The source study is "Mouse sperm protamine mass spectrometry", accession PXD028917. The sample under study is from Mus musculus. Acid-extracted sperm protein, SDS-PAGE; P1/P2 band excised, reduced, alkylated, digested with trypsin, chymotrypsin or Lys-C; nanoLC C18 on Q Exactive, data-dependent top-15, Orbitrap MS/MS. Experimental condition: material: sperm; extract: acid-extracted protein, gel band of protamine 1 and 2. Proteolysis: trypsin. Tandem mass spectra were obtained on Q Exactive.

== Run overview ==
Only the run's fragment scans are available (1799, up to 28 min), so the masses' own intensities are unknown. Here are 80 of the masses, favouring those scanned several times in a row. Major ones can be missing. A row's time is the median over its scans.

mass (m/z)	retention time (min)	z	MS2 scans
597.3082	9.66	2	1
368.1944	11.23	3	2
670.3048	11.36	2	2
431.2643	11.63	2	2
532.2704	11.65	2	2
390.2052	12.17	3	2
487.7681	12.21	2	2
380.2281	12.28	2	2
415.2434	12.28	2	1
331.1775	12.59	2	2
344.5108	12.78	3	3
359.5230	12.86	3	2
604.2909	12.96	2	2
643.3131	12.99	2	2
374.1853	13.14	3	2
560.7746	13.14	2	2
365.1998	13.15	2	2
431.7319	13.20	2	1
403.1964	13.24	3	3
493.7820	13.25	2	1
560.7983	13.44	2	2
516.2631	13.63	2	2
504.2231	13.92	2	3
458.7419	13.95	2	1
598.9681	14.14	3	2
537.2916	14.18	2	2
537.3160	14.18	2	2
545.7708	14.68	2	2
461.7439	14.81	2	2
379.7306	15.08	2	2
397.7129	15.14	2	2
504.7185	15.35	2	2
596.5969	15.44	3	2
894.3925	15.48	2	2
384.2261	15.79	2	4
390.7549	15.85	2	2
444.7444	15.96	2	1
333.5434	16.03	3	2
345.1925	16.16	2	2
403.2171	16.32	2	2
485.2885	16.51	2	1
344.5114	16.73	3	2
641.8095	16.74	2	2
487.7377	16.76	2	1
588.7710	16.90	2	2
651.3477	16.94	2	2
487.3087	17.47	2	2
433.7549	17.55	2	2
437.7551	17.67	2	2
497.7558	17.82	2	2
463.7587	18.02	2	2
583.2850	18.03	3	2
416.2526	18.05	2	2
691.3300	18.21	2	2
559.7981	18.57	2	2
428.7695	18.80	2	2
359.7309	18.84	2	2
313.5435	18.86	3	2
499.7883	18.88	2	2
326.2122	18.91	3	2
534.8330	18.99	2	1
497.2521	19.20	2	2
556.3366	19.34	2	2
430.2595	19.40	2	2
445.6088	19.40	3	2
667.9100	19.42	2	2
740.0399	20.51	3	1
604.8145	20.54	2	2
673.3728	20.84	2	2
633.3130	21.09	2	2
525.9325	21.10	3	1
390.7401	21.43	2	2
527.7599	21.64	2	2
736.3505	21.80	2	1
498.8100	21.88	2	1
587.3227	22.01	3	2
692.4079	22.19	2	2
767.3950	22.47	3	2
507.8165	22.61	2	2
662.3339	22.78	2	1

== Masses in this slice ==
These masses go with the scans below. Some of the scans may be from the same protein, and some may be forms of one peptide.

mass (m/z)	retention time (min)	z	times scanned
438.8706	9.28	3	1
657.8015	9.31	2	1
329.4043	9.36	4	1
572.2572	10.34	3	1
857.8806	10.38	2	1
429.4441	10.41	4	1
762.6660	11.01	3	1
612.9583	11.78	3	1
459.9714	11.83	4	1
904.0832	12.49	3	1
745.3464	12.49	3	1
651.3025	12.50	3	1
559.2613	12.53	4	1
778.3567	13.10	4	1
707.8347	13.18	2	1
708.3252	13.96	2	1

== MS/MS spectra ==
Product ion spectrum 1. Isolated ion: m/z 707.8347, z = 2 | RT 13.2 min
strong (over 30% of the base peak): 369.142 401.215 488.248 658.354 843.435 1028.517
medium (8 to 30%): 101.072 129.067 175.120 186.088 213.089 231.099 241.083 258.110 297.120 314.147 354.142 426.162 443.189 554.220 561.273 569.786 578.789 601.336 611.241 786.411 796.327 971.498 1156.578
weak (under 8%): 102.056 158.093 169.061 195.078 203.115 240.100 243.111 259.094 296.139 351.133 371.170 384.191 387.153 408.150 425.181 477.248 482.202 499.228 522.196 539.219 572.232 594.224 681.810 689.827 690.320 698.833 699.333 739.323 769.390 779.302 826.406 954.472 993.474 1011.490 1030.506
Peptide: EEQGQGQGLSPER 99%
From: Protamine-2 (Prm2, P07978)
Peak assignments:
101.072	immonium Q
102.056	a1
158.093	y1-NH3
175.120	y1
186.088	internal QG
231.099	a2
240.100	internal EQ-H2O
241.083	b2-H2O
243.111	internal GQG
258.110	internal EQ
259.094	b2
314.147	internal QGQ
369.142	b3-H2O
371.170	internal QGQG
384.191	y3-NH3
387.153	b3
401.215	y3
426.162	b4-H2O
443.189	internal EQGQ
477.248	y9-H2O++
488.248	y4
554.220	b5-H2O
569.786	y11-H2O++
572.232	b5
578.789	y11++
601.336	y5
611.241	b6-H2O
658.354	y6
698.833	parent-H2O++
699.333	parent-H2O++ iso1
769.390	y7-NH3
786.411	y7
796.327	b8-H2O
826.406	y8-NH3
843.435	y8
954.472	y9-NH3
971.498	y9
1011.490	y10-NH3
1028.517	y10
1156.578	y11

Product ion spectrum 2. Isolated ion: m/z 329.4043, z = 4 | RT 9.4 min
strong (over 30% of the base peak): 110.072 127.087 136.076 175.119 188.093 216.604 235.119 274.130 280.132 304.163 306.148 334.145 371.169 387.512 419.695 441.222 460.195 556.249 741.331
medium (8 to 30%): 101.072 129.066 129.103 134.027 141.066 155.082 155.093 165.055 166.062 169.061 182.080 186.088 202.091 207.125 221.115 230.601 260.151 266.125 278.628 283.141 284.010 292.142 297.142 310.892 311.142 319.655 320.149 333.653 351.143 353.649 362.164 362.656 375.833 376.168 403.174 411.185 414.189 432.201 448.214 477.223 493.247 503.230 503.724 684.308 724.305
Peptide: GPHQGPGQDHER 99%
From: Protamine-2 (Prm2, P07978)
Peak assignments:
101.072	immonium Q
110.072	immonium H
127.087	a2
155.082	b2
175.119	y1
186.088	y4+++
202.091	b4-NH3++
207.125	internal PH-CO
221.115	y3++
230.601	b5-NH3++
235.119	internal PH
266.125	internal HQ
274.130	b3-H2O
278.628	y4++
280.132	y7+++
283.141	internal QGP
292.142	b3
304.163	y2
333.653	y5-H2O++
334.145	y5-NH3++
362.164	y6-H2O++
362.656	y6-NH3++
371.169	y6++
387.512	y10+++
403.174	b4-NH3
411.185	y7-NH3++
419.695	y7++
441.222	y3
460.195	b5-NH3
477.223	b5
503.230	y9-H2O++
503.724	y9-NH3++
556.249	y4
684.308	y5
724.305	y6-NH3
741.331	y6

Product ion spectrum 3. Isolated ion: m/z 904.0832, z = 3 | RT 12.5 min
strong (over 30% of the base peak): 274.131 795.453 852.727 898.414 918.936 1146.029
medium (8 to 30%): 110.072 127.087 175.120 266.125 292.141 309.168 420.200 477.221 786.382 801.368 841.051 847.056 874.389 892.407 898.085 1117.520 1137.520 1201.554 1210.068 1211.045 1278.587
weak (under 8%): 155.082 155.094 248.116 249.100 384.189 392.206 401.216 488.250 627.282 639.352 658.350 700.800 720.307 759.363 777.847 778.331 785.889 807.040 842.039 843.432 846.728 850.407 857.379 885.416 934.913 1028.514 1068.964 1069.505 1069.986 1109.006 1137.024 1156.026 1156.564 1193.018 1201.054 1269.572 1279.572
Compared with scan 1, this peptide measures about 1295.57 Da heavier. Shared peaks include scan 1's y1, y3, y4, y6, y8, y10 and y11.
Peptide: GPHQGPGQDHEREEQGQGQGLSPER 99%
From: Protamine-2 (Prm2, P07978)
Peak assignments:
110.072	immonium H
127.087	a2
155.082	b2
175.120	y1
266.125	internal HQ
274.131	b3-H2O
292.141	b3
384.189	y3-NH3
392.206	a4
401.216	y3
420.200	b4
477.221	b5
488.250	y4
658.350	y6
759.363	b8
777.847	b14++
785.889	y14++
807.040	y22+++
843.432	y8
850.407	y15++
852.727	y23+++
874.389	b9
898.085	parent-H2O+++
898.414	parent-NH3+++
918.936	y16++
1028.514	y10
1109.006	y20-NH3++
1117.520	y20++
1137.024	y21-H2O++
1137.520	y21-NH3++
1146.029	y21++
1156.564	y11
1201.054	y22-H2O++
1201.554	y22-NH3++
1210.068	y22++
1269.572	y23-H2O++
1278.587	y23++
1279.572	b12-NH3

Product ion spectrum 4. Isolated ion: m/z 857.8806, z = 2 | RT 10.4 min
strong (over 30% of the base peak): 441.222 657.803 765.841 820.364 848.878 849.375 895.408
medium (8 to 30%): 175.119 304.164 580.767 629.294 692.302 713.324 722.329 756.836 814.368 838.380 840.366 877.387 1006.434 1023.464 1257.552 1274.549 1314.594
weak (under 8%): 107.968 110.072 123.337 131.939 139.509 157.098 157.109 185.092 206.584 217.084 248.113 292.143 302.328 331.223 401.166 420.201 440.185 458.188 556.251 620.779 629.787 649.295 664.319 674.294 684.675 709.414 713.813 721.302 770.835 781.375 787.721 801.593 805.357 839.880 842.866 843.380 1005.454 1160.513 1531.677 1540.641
Against scan 2, the neutral mass is about 400.16 Da heavier. The peaks in common include scan 2's y1, y2, y3 and y4. Moved by the same mass: that scan's b3 to 692.302 (b7 here), b5 to 877.387 (b9 here).
Peptide: SPSEGPHQGPGQDHER 99%
From: Protamine-2 (Prm2, P07978)
Peak assignments:
110.072	immonium H
157.098	a2
157.109	y1-H2O
175.119	y1
185.092	b2
217.084	internal SE
292.143	internal GPH
304.164	y2
401.166	b4
420.201	internal GPHQ
440.185	b5-H2O
441.222	y3
458.188	b5
556.251	y4
580.767	y10++
620.779	y11-NH3++
629.294	y11++
649.295	y12-NH3++
657.803	y12++
674.294	b7-H2O
692.302	b7
713.324	y13-H2O++
713.813	y13-NH3++
722.329	y13++
756.836	y14-H2O++
765.841	y14++
770.835	b15++
805.357	y15-H2O++
814.368	y15++
820.364	b8
838.380	y7
848.878	parent-H2O++
849.375	parent-NH3++
877.387	b9
895.408	y8
1005.454	y9-H2O
1006.434	y9-NH3
1023.464	y9
1160.513	y10
1257.552	y11
1274.549	b13
1314.594	y12
1540.641	b15

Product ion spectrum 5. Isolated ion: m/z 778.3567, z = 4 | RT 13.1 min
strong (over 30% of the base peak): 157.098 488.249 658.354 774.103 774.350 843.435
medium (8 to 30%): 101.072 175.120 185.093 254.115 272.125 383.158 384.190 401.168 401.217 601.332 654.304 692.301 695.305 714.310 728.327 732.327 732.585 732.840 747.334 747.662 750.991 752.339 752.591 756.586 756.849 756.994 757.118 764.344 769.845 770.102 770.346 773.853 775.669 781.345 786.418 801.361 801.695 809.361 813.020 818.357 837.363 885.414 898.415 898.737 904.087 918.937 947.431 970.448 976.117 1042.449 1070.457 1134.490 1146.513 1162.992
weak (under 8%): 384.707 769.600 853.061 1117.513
Against scan 3, the neutral mass is about 400.17 Da heavier. Recurring here: scan 3's y1, y3, y4, y6, y8, y16++ and y20++. Moved by the same mass: that scan's b3 to 692.301 (b7 here).
Peptide: SPSEGPHQGPGQDHEREEQGQGQGLSPER 99%
From: Protamine-2 (Prm2, P07978)
Peak assignments:
101.072	immonium Q
157.098	a2
175.120	y1
185.093	b2
254.115	b3-H2O
272.125	b3
383.158	b4-H2O
384.190	y3-NH3
384.707	y7-H2O++
401.168	b4
401.217	y3
488.249	y4
601.332	y5
658.354	y6
692.301	b7
773.853	parent-H2O++++
774.103	parent-NH3++++
774.350	parent-NH3++++ iso1
775.669	b22+++
786.418	y7
818.357	b23+++
837.363	b24+++
843.435	y8
904.087	y25+++
918.937	y16++
976.117	y27+++
1070.457	b20++
1117.513	y20++
1134.490	b21++
1162.992	b22++

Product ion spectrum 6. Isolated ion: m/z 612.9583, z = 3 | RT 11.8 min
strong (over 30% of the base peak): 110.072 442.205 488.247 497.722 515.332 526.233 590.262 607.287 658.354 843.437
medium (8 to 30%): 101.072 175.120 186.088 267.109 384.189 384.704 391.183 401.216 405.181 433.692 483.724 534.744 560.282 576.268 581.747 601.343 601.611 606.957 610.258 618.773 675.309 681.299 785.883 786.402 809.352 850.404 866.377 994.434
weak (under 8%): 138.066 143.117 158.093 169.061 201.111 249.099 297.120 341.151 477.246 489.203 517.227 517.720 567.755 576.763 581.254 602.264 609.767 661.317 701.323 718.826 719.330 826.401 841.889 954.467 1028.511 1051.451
Compared with scan 1, this peptide measures about 422.20 Da heavier. The peaks in common include that scan's y1, y3, y4, y6, y8 and y10. Shifted by that mass: scan 1's b2 to 681.299 (b5 here), b3 to 809.352 (b6 here), b5 to 994.434 (b8 here).
Peptide: HEREEQGQGQGLSPER 99%
From: Protamine-2 (Prm2, P07978)
Peak assignments:
101.072	immonium Q
110.072	immonium H
158.093	y1-NH3
175.120	y1
186.088	internal QG
201.111	y3++
249.099	b2-H2O
267.109	b2
341.151	b5++
384.189	y3-NH3
384.704	y7-H2O++
401.216	y3
405.181	b6++
433.692	b7++
477.246	y9-H2O++
488.247	y4
497.722	b8++
517.227	b9-H2O++
517.720	b9-NH3++
526.233	b9++
581.254	b10-H2O++
581.747	b10-NH3++
590.262	b10++
606.957	parent-H2O+++
607.287	parent-NH3+++
609.767	b11-H2O++
610.258	b11-NH3++
618.773	b11++
658.354	y6
675.309	b12++
681.299	b5
718.826	b13++
719.330	b13++ iso1
785.883	y14++
809.352	b6
826.401	y8-NH3
841.889	y15-NH3++
843.437	y8
850.404	y15++
866.377	b7
954.467	y9-NH3
994.434	b8
1028.511	y10
1051.451	b9

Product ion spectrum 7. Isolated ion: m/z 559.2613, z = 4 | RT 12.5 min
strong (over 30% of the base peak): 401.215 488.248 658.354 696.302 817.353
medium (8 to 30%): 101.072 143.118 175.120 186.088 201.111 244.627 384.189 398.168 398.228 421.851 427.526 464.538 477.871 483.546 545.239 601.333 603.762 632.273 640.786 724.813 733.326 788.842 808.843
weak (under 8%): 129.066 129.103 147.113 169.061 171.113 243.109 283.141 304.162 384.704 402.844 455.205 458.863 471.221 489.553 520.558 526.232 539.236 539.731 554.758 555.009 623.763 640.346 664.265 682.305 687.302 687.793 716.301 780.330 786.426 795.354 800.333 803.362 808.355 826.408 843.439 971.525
Against scan 6, the neutral mass is about 397.16 Da heavier. Recurring here: scan 6's y1, y3, y3++, y4, y6 and y8. Shifted by that mass, divided by the ion's charge: that scan's b2 to 664.265 (b6 here), b5++ to 539.731 (b9++ here), b6++ to 603.762 (b10++ here), b7++ to 632.273 (b11++ here), b8++ to 696.302 (b12++ here).
Peptide: PGQDHEREEQGQGQGLSPER 99%
From: Protamine-2 (Prm2, P07978)
Peak assignments:
101.072	immonium Q
143.118	internal GL-CO
171.113	internal GL
175.120	y1
186.088	internal GQ
201.111	y3++
243.109	internal GQG
244.627	y4++
283.141	b3
304.162	y2
384.189	y3-NH3
384.704	y7-H2O++
398.168	b4
401.215	y3
402.844	b10+++
421.851	b11+++
464.538	b12+++
471.221	y4-NH3
483.546	b13+++
488.248	y4
526.232	b14+++
539.731	b9++
545.239	b15+++
554.758	parent-H2O++++
555.009	parent-NH3++++
601.333	y5
603.762	b10++
623.763	b11-NH3++
632.273	b11++
640.346	y6-H2O
658.354	y6
664.265	b6
687.302	b19+++
687.793	b12-NH3++
696.302	b12++
716.301	b13-NH3++
724.813	b13++
780.330	b14-NH3++
788.842	b14++
808.355	b15-H2O++
808.843	b15-NH3++
817.353	b15++
826.408	y8-NH3
843.439	y8

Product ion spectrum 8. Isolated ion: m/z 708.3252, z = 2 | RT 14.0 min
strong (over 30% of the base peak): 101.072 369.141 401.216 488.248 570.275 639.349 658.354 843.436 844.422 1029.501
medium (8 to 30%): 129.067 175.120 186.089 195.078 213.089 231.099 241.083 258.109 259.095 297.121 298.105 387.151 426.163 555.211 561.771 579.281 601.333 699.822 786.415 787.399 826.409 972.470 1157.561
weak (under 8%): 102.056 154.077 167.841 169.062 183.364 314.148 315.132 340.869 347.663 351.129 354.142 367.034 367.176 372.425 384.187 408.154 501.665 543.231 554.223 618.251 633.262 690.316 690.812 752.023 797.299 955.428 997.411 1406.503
Relative to scan 1, this peptide measures about 0.98 Da heavier. Shared peaks include scan 1's b2, b3, y1, y3, y4, y5 and y6. Moved by the same mass: scan 1's y7 to 787.399, y8 to 844.422, y9 to 972.470, y10 to 1029.501, y11 to 1157.561.
Peptide: EEQGQGQ(+0.98)GLSPER 55%; alternatively EEQGQ(+0.98)GQGLSPER 40%
Too few site-determining ions to place the modification firmly.
From: Protamine-2 (Prm2, P07978)
Peak assignments, assuming the first:
101.072	immonium Q
102.056	a1
175.120	y1
186.089	internal QG
231.099	a2
241.083	b2-H2O
258.109	internal EQ
259.095	b2
297.121	internal EQG-H2O
314.148	internal QGQ
315.132	internal EQG
369.141	b3-H2O
384.187	y3-NH3
387.151	b3
401.216	y3
426.163	b4-H2O
488.248	y4
554.223	b5-H2O
555.211	b5-NH3
570.275	y11-H2O++
579.281	y11++
601.333	y5
658.354	y6
787.399	y7
826.409	y8-H2O
844.422	y8
972.470	y9
1029.501	y10
1157.561	y11

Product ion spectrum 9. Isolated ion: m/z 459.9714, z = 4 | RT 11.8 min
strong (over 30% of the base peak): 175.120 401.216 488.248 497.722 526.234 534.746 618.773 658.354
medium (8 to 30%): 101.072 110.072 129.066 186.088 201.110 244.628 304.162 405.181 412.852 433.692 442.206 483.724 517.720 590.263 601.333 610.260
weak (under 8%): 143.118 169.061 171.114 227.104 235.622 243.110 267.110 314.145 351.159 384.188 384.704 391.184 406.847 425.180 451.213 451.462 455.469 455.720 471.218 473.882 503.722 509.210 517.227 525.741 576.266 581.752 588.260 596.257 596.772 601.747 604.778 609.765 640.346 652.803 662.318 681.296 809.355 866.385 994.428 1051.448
The same neutral mass as scan 6, at another charge and at about the same time. Shared peaks include that scan's b9++, b10++, b11++, y1, y3, y3++, y4 and y6.
Peptide: HEREEQGQGQGLSPER 99%
From: Protamine-2 (Prm2, P07978)
Peak assignments:
101.072	immonium Q
110.072	immonium H
143.118	internal GL-CO
171.114	internal GL
175.120	y1
186.088	internal QG
201.110	y3++
227.104	internal PE
235.622	y4-H2O++
243.110	internal GQG
244.628	y4++
267.110	b2
304.162	y2
314.145	internal QGQ
351.159	b9+++
384.188	y3-NH3
384.704	y7-H2O++
401.216	y3
405.181	b6++
412.852	b11+++
425.180	b7-NH3++
433.692	b7++
455.469	parent-H2O++++
455.720	parent-NH3++++
471.218	y4-NH3
488.248	y4
497.722	b8++
517.227	b9-H2O++
517.720	b9-NH3++
526.234	b9++
581.752	b10-NH3++
590.263	b10++
601.333	y5
609.765	b11-H2O++
610.260	b11-NH3++
618.773	b11++
640.346	y6-H2O
658.354	y6
681.296	b5
809.355	b6
866.385	b7
994.428	b8

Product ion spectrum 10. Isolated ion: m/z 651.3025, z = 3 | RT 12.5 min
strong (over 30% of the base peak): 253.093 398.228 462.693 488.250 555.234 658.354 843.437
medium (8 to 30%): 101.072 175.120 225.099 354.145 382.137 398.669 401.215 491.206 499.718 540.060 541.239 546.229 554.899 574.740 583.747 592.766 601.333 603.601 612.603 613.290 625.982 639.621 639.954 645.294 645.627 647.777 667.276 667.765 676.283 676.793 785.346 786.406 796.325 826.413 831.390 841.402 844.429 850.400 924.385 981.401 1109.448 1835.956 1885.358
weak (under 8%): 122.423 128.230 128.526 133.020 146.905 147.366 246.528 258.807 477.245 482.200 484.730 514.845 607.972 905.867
Against scan 9, this peptide measures about 115.03 Da heavier. Shared peaks include that scan's y1, y3, y4, y5 and y6. Shifted by that mass, divided by the ion's charge: scan 9's b2 to 382.137 (b3 here), b5 to 796.325 (b6 here), b6 to 924.385 (b7 here), b6++ to 462.693 (b7++ here), b7 to 981.401 (b8 here).
Peptide: DHEREEQGQGQGLSPER 99%
From: Protamine-2 (Prm2, P07978)
Peak assignments:
101.072	immonium Q
175.120	y1
225.099	a2
253.093	b2
354.145	a3
382.137	b3
398.669	b6++
401.215	y3
462.693	b7++
477.245	y9-H2O++
482.200	b8-H2O++
488.250	y4
491.206	b8++
546.229	b9-H2O++
555.234	b9++
574.740	b10-H2O++
583.747	b10++
601.333	y5
645.294	parent-H2O+++
645.627	parent-NH3+++
647.777	b11++
658.354	y6
667.276	b5
667.765	b12-NH3++
676.283	b12++
786.406	y7
796.325	b6
826.413	y8-NH3
841.402	y15-H2O++
843.437	y8
850.400	y15++
924.385	b7
981.401	b8
1109.448	b9

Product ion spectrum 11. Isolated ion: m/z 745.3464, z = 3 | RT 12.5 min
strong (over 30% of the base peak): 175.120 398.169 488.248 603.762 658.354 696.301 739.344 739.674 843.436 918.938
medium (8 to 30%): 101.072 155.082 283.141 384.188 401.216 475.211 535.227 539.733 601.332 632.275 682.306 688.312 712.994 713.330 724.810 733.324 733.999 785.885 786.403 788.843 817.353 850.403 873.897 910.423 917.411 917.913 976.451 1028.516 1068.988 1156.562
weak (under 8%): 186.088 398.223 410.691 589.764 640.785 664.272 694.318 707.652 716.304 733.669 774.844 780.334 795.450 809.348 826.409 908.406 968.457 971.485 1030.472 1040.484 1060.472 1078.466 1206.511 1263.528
The same neutral mass as scan 7, at another charge and at about the same time. Shared peaks include that scan's b14++, b15++, y1, y3, y4, y5, y6 and y8.
Peptide: PGQDHEREEQGQGQGLSPER 99%
From: Protamine-2 (Prm2, P07978)
Peak assignments:
101.072	immonium Q
155.082	b2
175.120	y1
186.088	internal GQ
283.141	b3
384.188	y3-NH3
398.169	b4
401.216	y3
410.691	b7++
475.211	b8++
488.248	y4
535.227	b5
539.733	b9++
601.332	y5
603.762	b10++
632.275	b11++
658.354	y6
664.272	b6
696.301	b12++
712.994	y19+++
713.330	y19+++ iso1
716.304	b13-NH3++
724.810	b13++
739.344	parent-H2O+++
739.674	parent-NH3+++
780.334	b14-NH3++
785.885	y14++
788.843	b14++
817.353	b15++
826.409	y8-NH3
843.436	y8
850.403	y15++
873.897	b16++
908.406	b17-H2O++
910.423	y16-NH3++
917.411	b17++
917.913	b17++ iso1
918.938	y16++
971.485	y9
976.451	y17++
1028.516	y10
1040.484	y18++
1060.472	y19-NH3++
1068.988	y19++
1078.466	b9
1206.511	b10
1263.528	b11

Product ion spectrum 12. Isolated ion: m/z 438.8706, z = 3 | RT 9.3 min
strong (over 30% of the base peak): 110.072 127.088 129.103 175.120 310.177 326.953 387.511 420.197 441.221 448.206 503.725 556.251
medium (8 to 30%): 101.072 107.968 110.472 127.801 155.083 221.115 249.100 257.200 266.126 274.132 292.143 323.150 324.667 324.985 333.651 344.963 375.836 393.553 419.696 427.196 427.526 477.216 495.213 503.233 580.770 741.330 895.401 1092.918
Same neutral mass as scan 2, in a different charge state and at about the same time. Recurring here: scan 2's b5, y1, y3, y3++, y4, y6, y7++ and y10+++.
Peptide: GPHQGPGQDHER 99%
From: Protamine-2 (Prm2, P07978)
Peak assignments:
101.072	immonium Q
110.072	immonium H
127.088	a2
155.083	b2
175.120	y1
221.115	y3++
266.126	internal HQ
274.132	b3-H2O
292.143	b3
323.150	internal HQG
333.651	y5-H2O++
387.511	y10+++
419.696	y7++
420.197	b4
441.221	y3
448.206	y8++
477.216	b5
503.233	y9-H2O++
503.725	y9-NH3++
556.251	y4
580.770	y10++
741.330	y6
895.401	y8

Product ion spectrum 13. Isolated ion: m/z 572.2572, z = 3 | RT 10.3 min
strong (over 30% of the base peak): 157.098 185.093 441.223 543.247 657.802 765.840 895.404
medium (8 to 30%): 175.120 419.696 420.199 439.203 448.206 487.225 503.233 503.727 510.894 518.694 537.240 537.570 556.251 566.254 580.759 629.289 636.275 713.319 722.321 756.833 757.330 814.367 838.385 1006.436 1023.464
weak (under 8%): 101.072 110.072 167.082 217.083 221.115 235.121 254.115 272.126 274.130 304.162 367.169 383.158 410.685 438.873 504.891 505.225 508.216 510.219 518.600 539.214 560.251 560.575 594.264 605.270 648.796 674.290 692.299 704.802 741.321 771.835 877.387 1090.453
The same neutral mass as scan 4, at another charge and at about the same time. Shared peaks include that scan's y8, y9, y10++, y11++, y12++, y13++, y14++ and y15++.
Peptide: SPSEGPHQGPGQDHER 99%
From: Protamine-2 (Prm2, P07978)
Peak assignments:
101.072	immonium Q
110.072	immonium H
157.098	a2
167.082	b2-H2O
175.120	y1
185.093	b2
217.083	internal SE
221.115	y3++
235.121	internal PH
254.115	b3-H2O
272.126	b3
304.162	y2
383.158	b4-H2O
410.685	b8++
419.696	y7++
420.199	internal GPHQ
439.203	y8-H2O++
441.223	y3
448.206	y8++
503.233	y9-H2O++
503.727	y9-NH3++
510.894	y14+++
543.247	y15+++
556.251	y4
566.254	parent-H2O+++
580.759	y10++
605.270	internal PSEGPH
629.289	y11++
648.796	y12-H2O++
657.802	y12++
674.290	b7-H2O
692.299	b7
713.319	y13-H2O++
722.321	y13++
741.321	y6
756.833	y14-H2O++
757.330	y14-NH3++
765.840	y14++
814.367	y15++
838.385	y7
877.387	b9
895.404	y8
1006.436	y9-NH3
1023.464	y9

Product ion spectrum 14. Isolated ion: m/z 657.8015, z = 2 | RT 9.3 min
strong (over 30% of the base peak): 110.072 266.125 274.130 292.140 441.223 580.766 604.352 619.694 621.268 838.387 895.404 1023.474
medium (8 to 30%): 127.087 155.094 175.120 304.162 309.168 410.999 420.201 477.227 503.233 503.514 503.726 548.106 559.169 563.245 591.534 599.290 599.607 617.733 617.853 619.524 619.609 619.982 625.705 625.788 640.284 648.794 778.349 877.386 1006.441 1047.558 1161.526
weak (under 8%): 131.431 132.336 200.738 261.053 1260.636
Same neutral mass as scan 2, in a different charge state and at about the same time. The peaks in common include scan 2's b3, b5, y1, y2 and y3.
Peptide: GPHQGPGQDHER 99%
From: Protamine-2 (Prm2, P07978)
Peak assignments:
110.072	immonium H
127.087	a2
175.120	y1
266.125	internal HQ
274.130	b3-H2O
292.140	b3
304.162	y2
420.201	b4
441.223	y3
477.227	b5
503.233	y9-H2O++
503.726	y9-NH3++
580.766	y10++
648.794	parent-H2O++
838.387	y7
877.386	y8-H2O
895.404	y8
1006.441	y9-NH3
1023.474	y9

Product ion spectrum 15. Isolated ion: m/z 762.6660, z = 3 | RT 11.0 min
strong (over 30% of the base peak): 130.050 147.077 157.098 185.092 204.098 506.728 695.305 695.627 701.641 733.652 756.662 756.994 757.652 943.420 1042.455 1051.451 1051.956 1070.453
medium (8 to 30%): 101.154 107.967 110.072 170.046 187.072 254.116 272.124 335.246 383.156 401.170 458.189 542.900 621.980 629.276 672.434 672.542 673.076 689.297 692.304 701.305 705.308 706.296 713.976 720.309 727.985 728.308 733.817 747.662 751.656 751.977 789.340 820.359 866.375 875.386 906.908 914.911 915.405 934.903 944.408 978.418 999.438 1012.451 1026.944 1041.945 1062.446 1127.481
Relative to scan 13, this peptide measures about 571.23 Da heavier. The peaks in common include scan 13's b2, b3 and b7. Shifted by that mass, divided by the ion's charge: that scan's y2 to 875.386 (y7 here), y3 to 1012.451 (y8 here), y3++ to 506.728 (y8++ here), y4 to 1127.481 (y9 here), y7++ to 705.308 (y12++ here).
Peptide: SPSEGPHQGPGQDHEREEQGQ 99%
From: Protamine-2 (Prm2, P07978)
Peak assignments:
110.072	immonium H
130.050	y1-NH3
147.077	y1
157.098	a2
185.092	b2
187.072	y2-NH3
204.098	y2
254.116	b3-H2O
272.124	b3
383.156	b4-H2O
401.170	b4
458.189	b5
506.728	y8++
692.304	b7
701.305	y19+++
701.641	y19+++ iso1
705.308	y12++
706.296	b14++
733.652	y20+++
733.817	y13++
756.662	parent-H2O+++
756.994	parent-NH3+++
789.340	y14-NH3++
820.359	b8
866.375	y15++
875.386	y7
914.911	y16++
915.405	y16++ iso1
934.903	y17-NH3++
943.420	y17++
999.438	y18-NH3++
1012.451	y8
1041.945	b19++
1042.455	y19-H2O++
1051.451	y19++
1051.956	y19++ iso1
1070.453	b20++
1127.481	y9

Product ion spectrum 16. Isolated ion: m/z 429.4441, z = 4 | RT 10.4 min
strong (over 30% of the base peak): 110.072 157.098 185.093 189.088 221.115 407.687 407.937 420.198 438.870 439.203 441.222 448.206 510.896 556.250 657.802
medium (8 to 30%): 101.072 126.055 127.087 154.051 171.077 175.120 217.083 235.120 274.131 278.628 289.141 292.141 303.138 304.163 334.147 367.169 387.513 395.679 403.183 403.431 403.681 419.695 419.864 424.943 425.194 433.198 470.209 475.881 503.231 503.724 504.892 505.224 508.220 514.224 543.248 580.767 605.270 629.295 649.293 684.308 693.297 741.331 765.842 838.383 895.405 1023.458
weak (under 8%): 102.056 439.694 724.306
Same neutral mass as scan 4, at another charge and at about the same time. Shared peaks include scan 4's y4, y7, y8, y9, y10++, y11++, y12++ and y14++.
Peptide: SPSEGPHQGPGQDHER 99%
From: Protamine-2 (Prm2, P07978)
Peak assignments:
101.072	immonium Q
102.056	immonium E
110.072	immonium H
157.098	a2
175.120	y1
185.093	b2
189.088	internal SE-CO
217.083	internal SE
221.115	y3++
235.120	internal PH
278.628	y4++
292.141	internal GPH
304.163	y2
334.147	y5-NH3++
387.513	y10+++
407.687	y15++++
407.937	y15++++ iso1
419.695	y7++
419.864	y11+++
420.198	internal GPHQ
424.943	parent-H2O++++
425.194	parent-H2O++++ iso1
438.870	y12+++
439.203	y8-H2O++
439.694	y8-NH3++
441.222	y3
448.206	y8++
503.231	y9-H2O++
503.724	y9-NH3++
510.896	y14+++
514.224	b15+++
543.248	y15+++
556.250	y4
580.767	y10++
605.270	internal PSEGPH
629.295	y11++
649.293	y12-NH3++
657.802	y12++
684.308	y5
724.306	y6-NH3
741.331	y6
765.842	y14++
838.383	y7
895.405	y8
1023.458	y9

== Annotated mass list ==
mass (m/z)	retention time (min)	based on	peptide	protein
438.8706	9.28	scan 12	GPHQGPGQDHER	Prm2
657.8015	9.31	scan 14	GPHQGPGQDHER	Prm2
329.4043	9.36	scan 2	GPHQGPGQDHER	Prm2
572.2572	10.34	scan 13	SPSEGPHQGPGQDHER	Prm2
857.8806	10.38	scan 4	SPSEGPHQGPGQDHER	Prm2
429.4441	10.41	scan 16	SPSEGPHQGPGQDHER	Prm2
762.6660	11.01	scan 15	SPSEGPHQGPGQDHEREEQGQ	Prm2
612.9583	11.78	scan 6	HEREEQGQGQGLSPER	Prm2
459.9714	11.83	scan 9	HEREEQGQGQGLSPER	Prm2
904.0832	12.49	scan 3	GPHQGPGQDHEREEQGQGQGLSPER	Prm2
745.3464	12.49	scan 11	PGQDHEREEQGQGQGLSPER	Prm2
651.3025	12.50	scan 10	DHEREEQGQGQGLSPER	Prm2
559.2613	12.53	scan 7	PGQDHEREEQGQGQGLSPER	Prm2
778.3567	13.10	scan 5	SPSEGPHQGPGQDHEREEQGQGQGLSPER	Prm2
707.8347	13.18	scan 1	EEQGQGQGLSPER	Prm2
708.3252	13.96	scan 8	EEQGQGQ(+0.98)GLSPER (site uncertain)	Prm2

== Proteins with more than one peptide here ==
- Scans 1, 2, 3, 4, 5, 6, 7, 8, 9, 10, 11, 12, 13, 14, 15 and 16: 9 peptides of Protamine-2 (Prm2, P07978). These scans cover residues 8-36 of its 107 residues.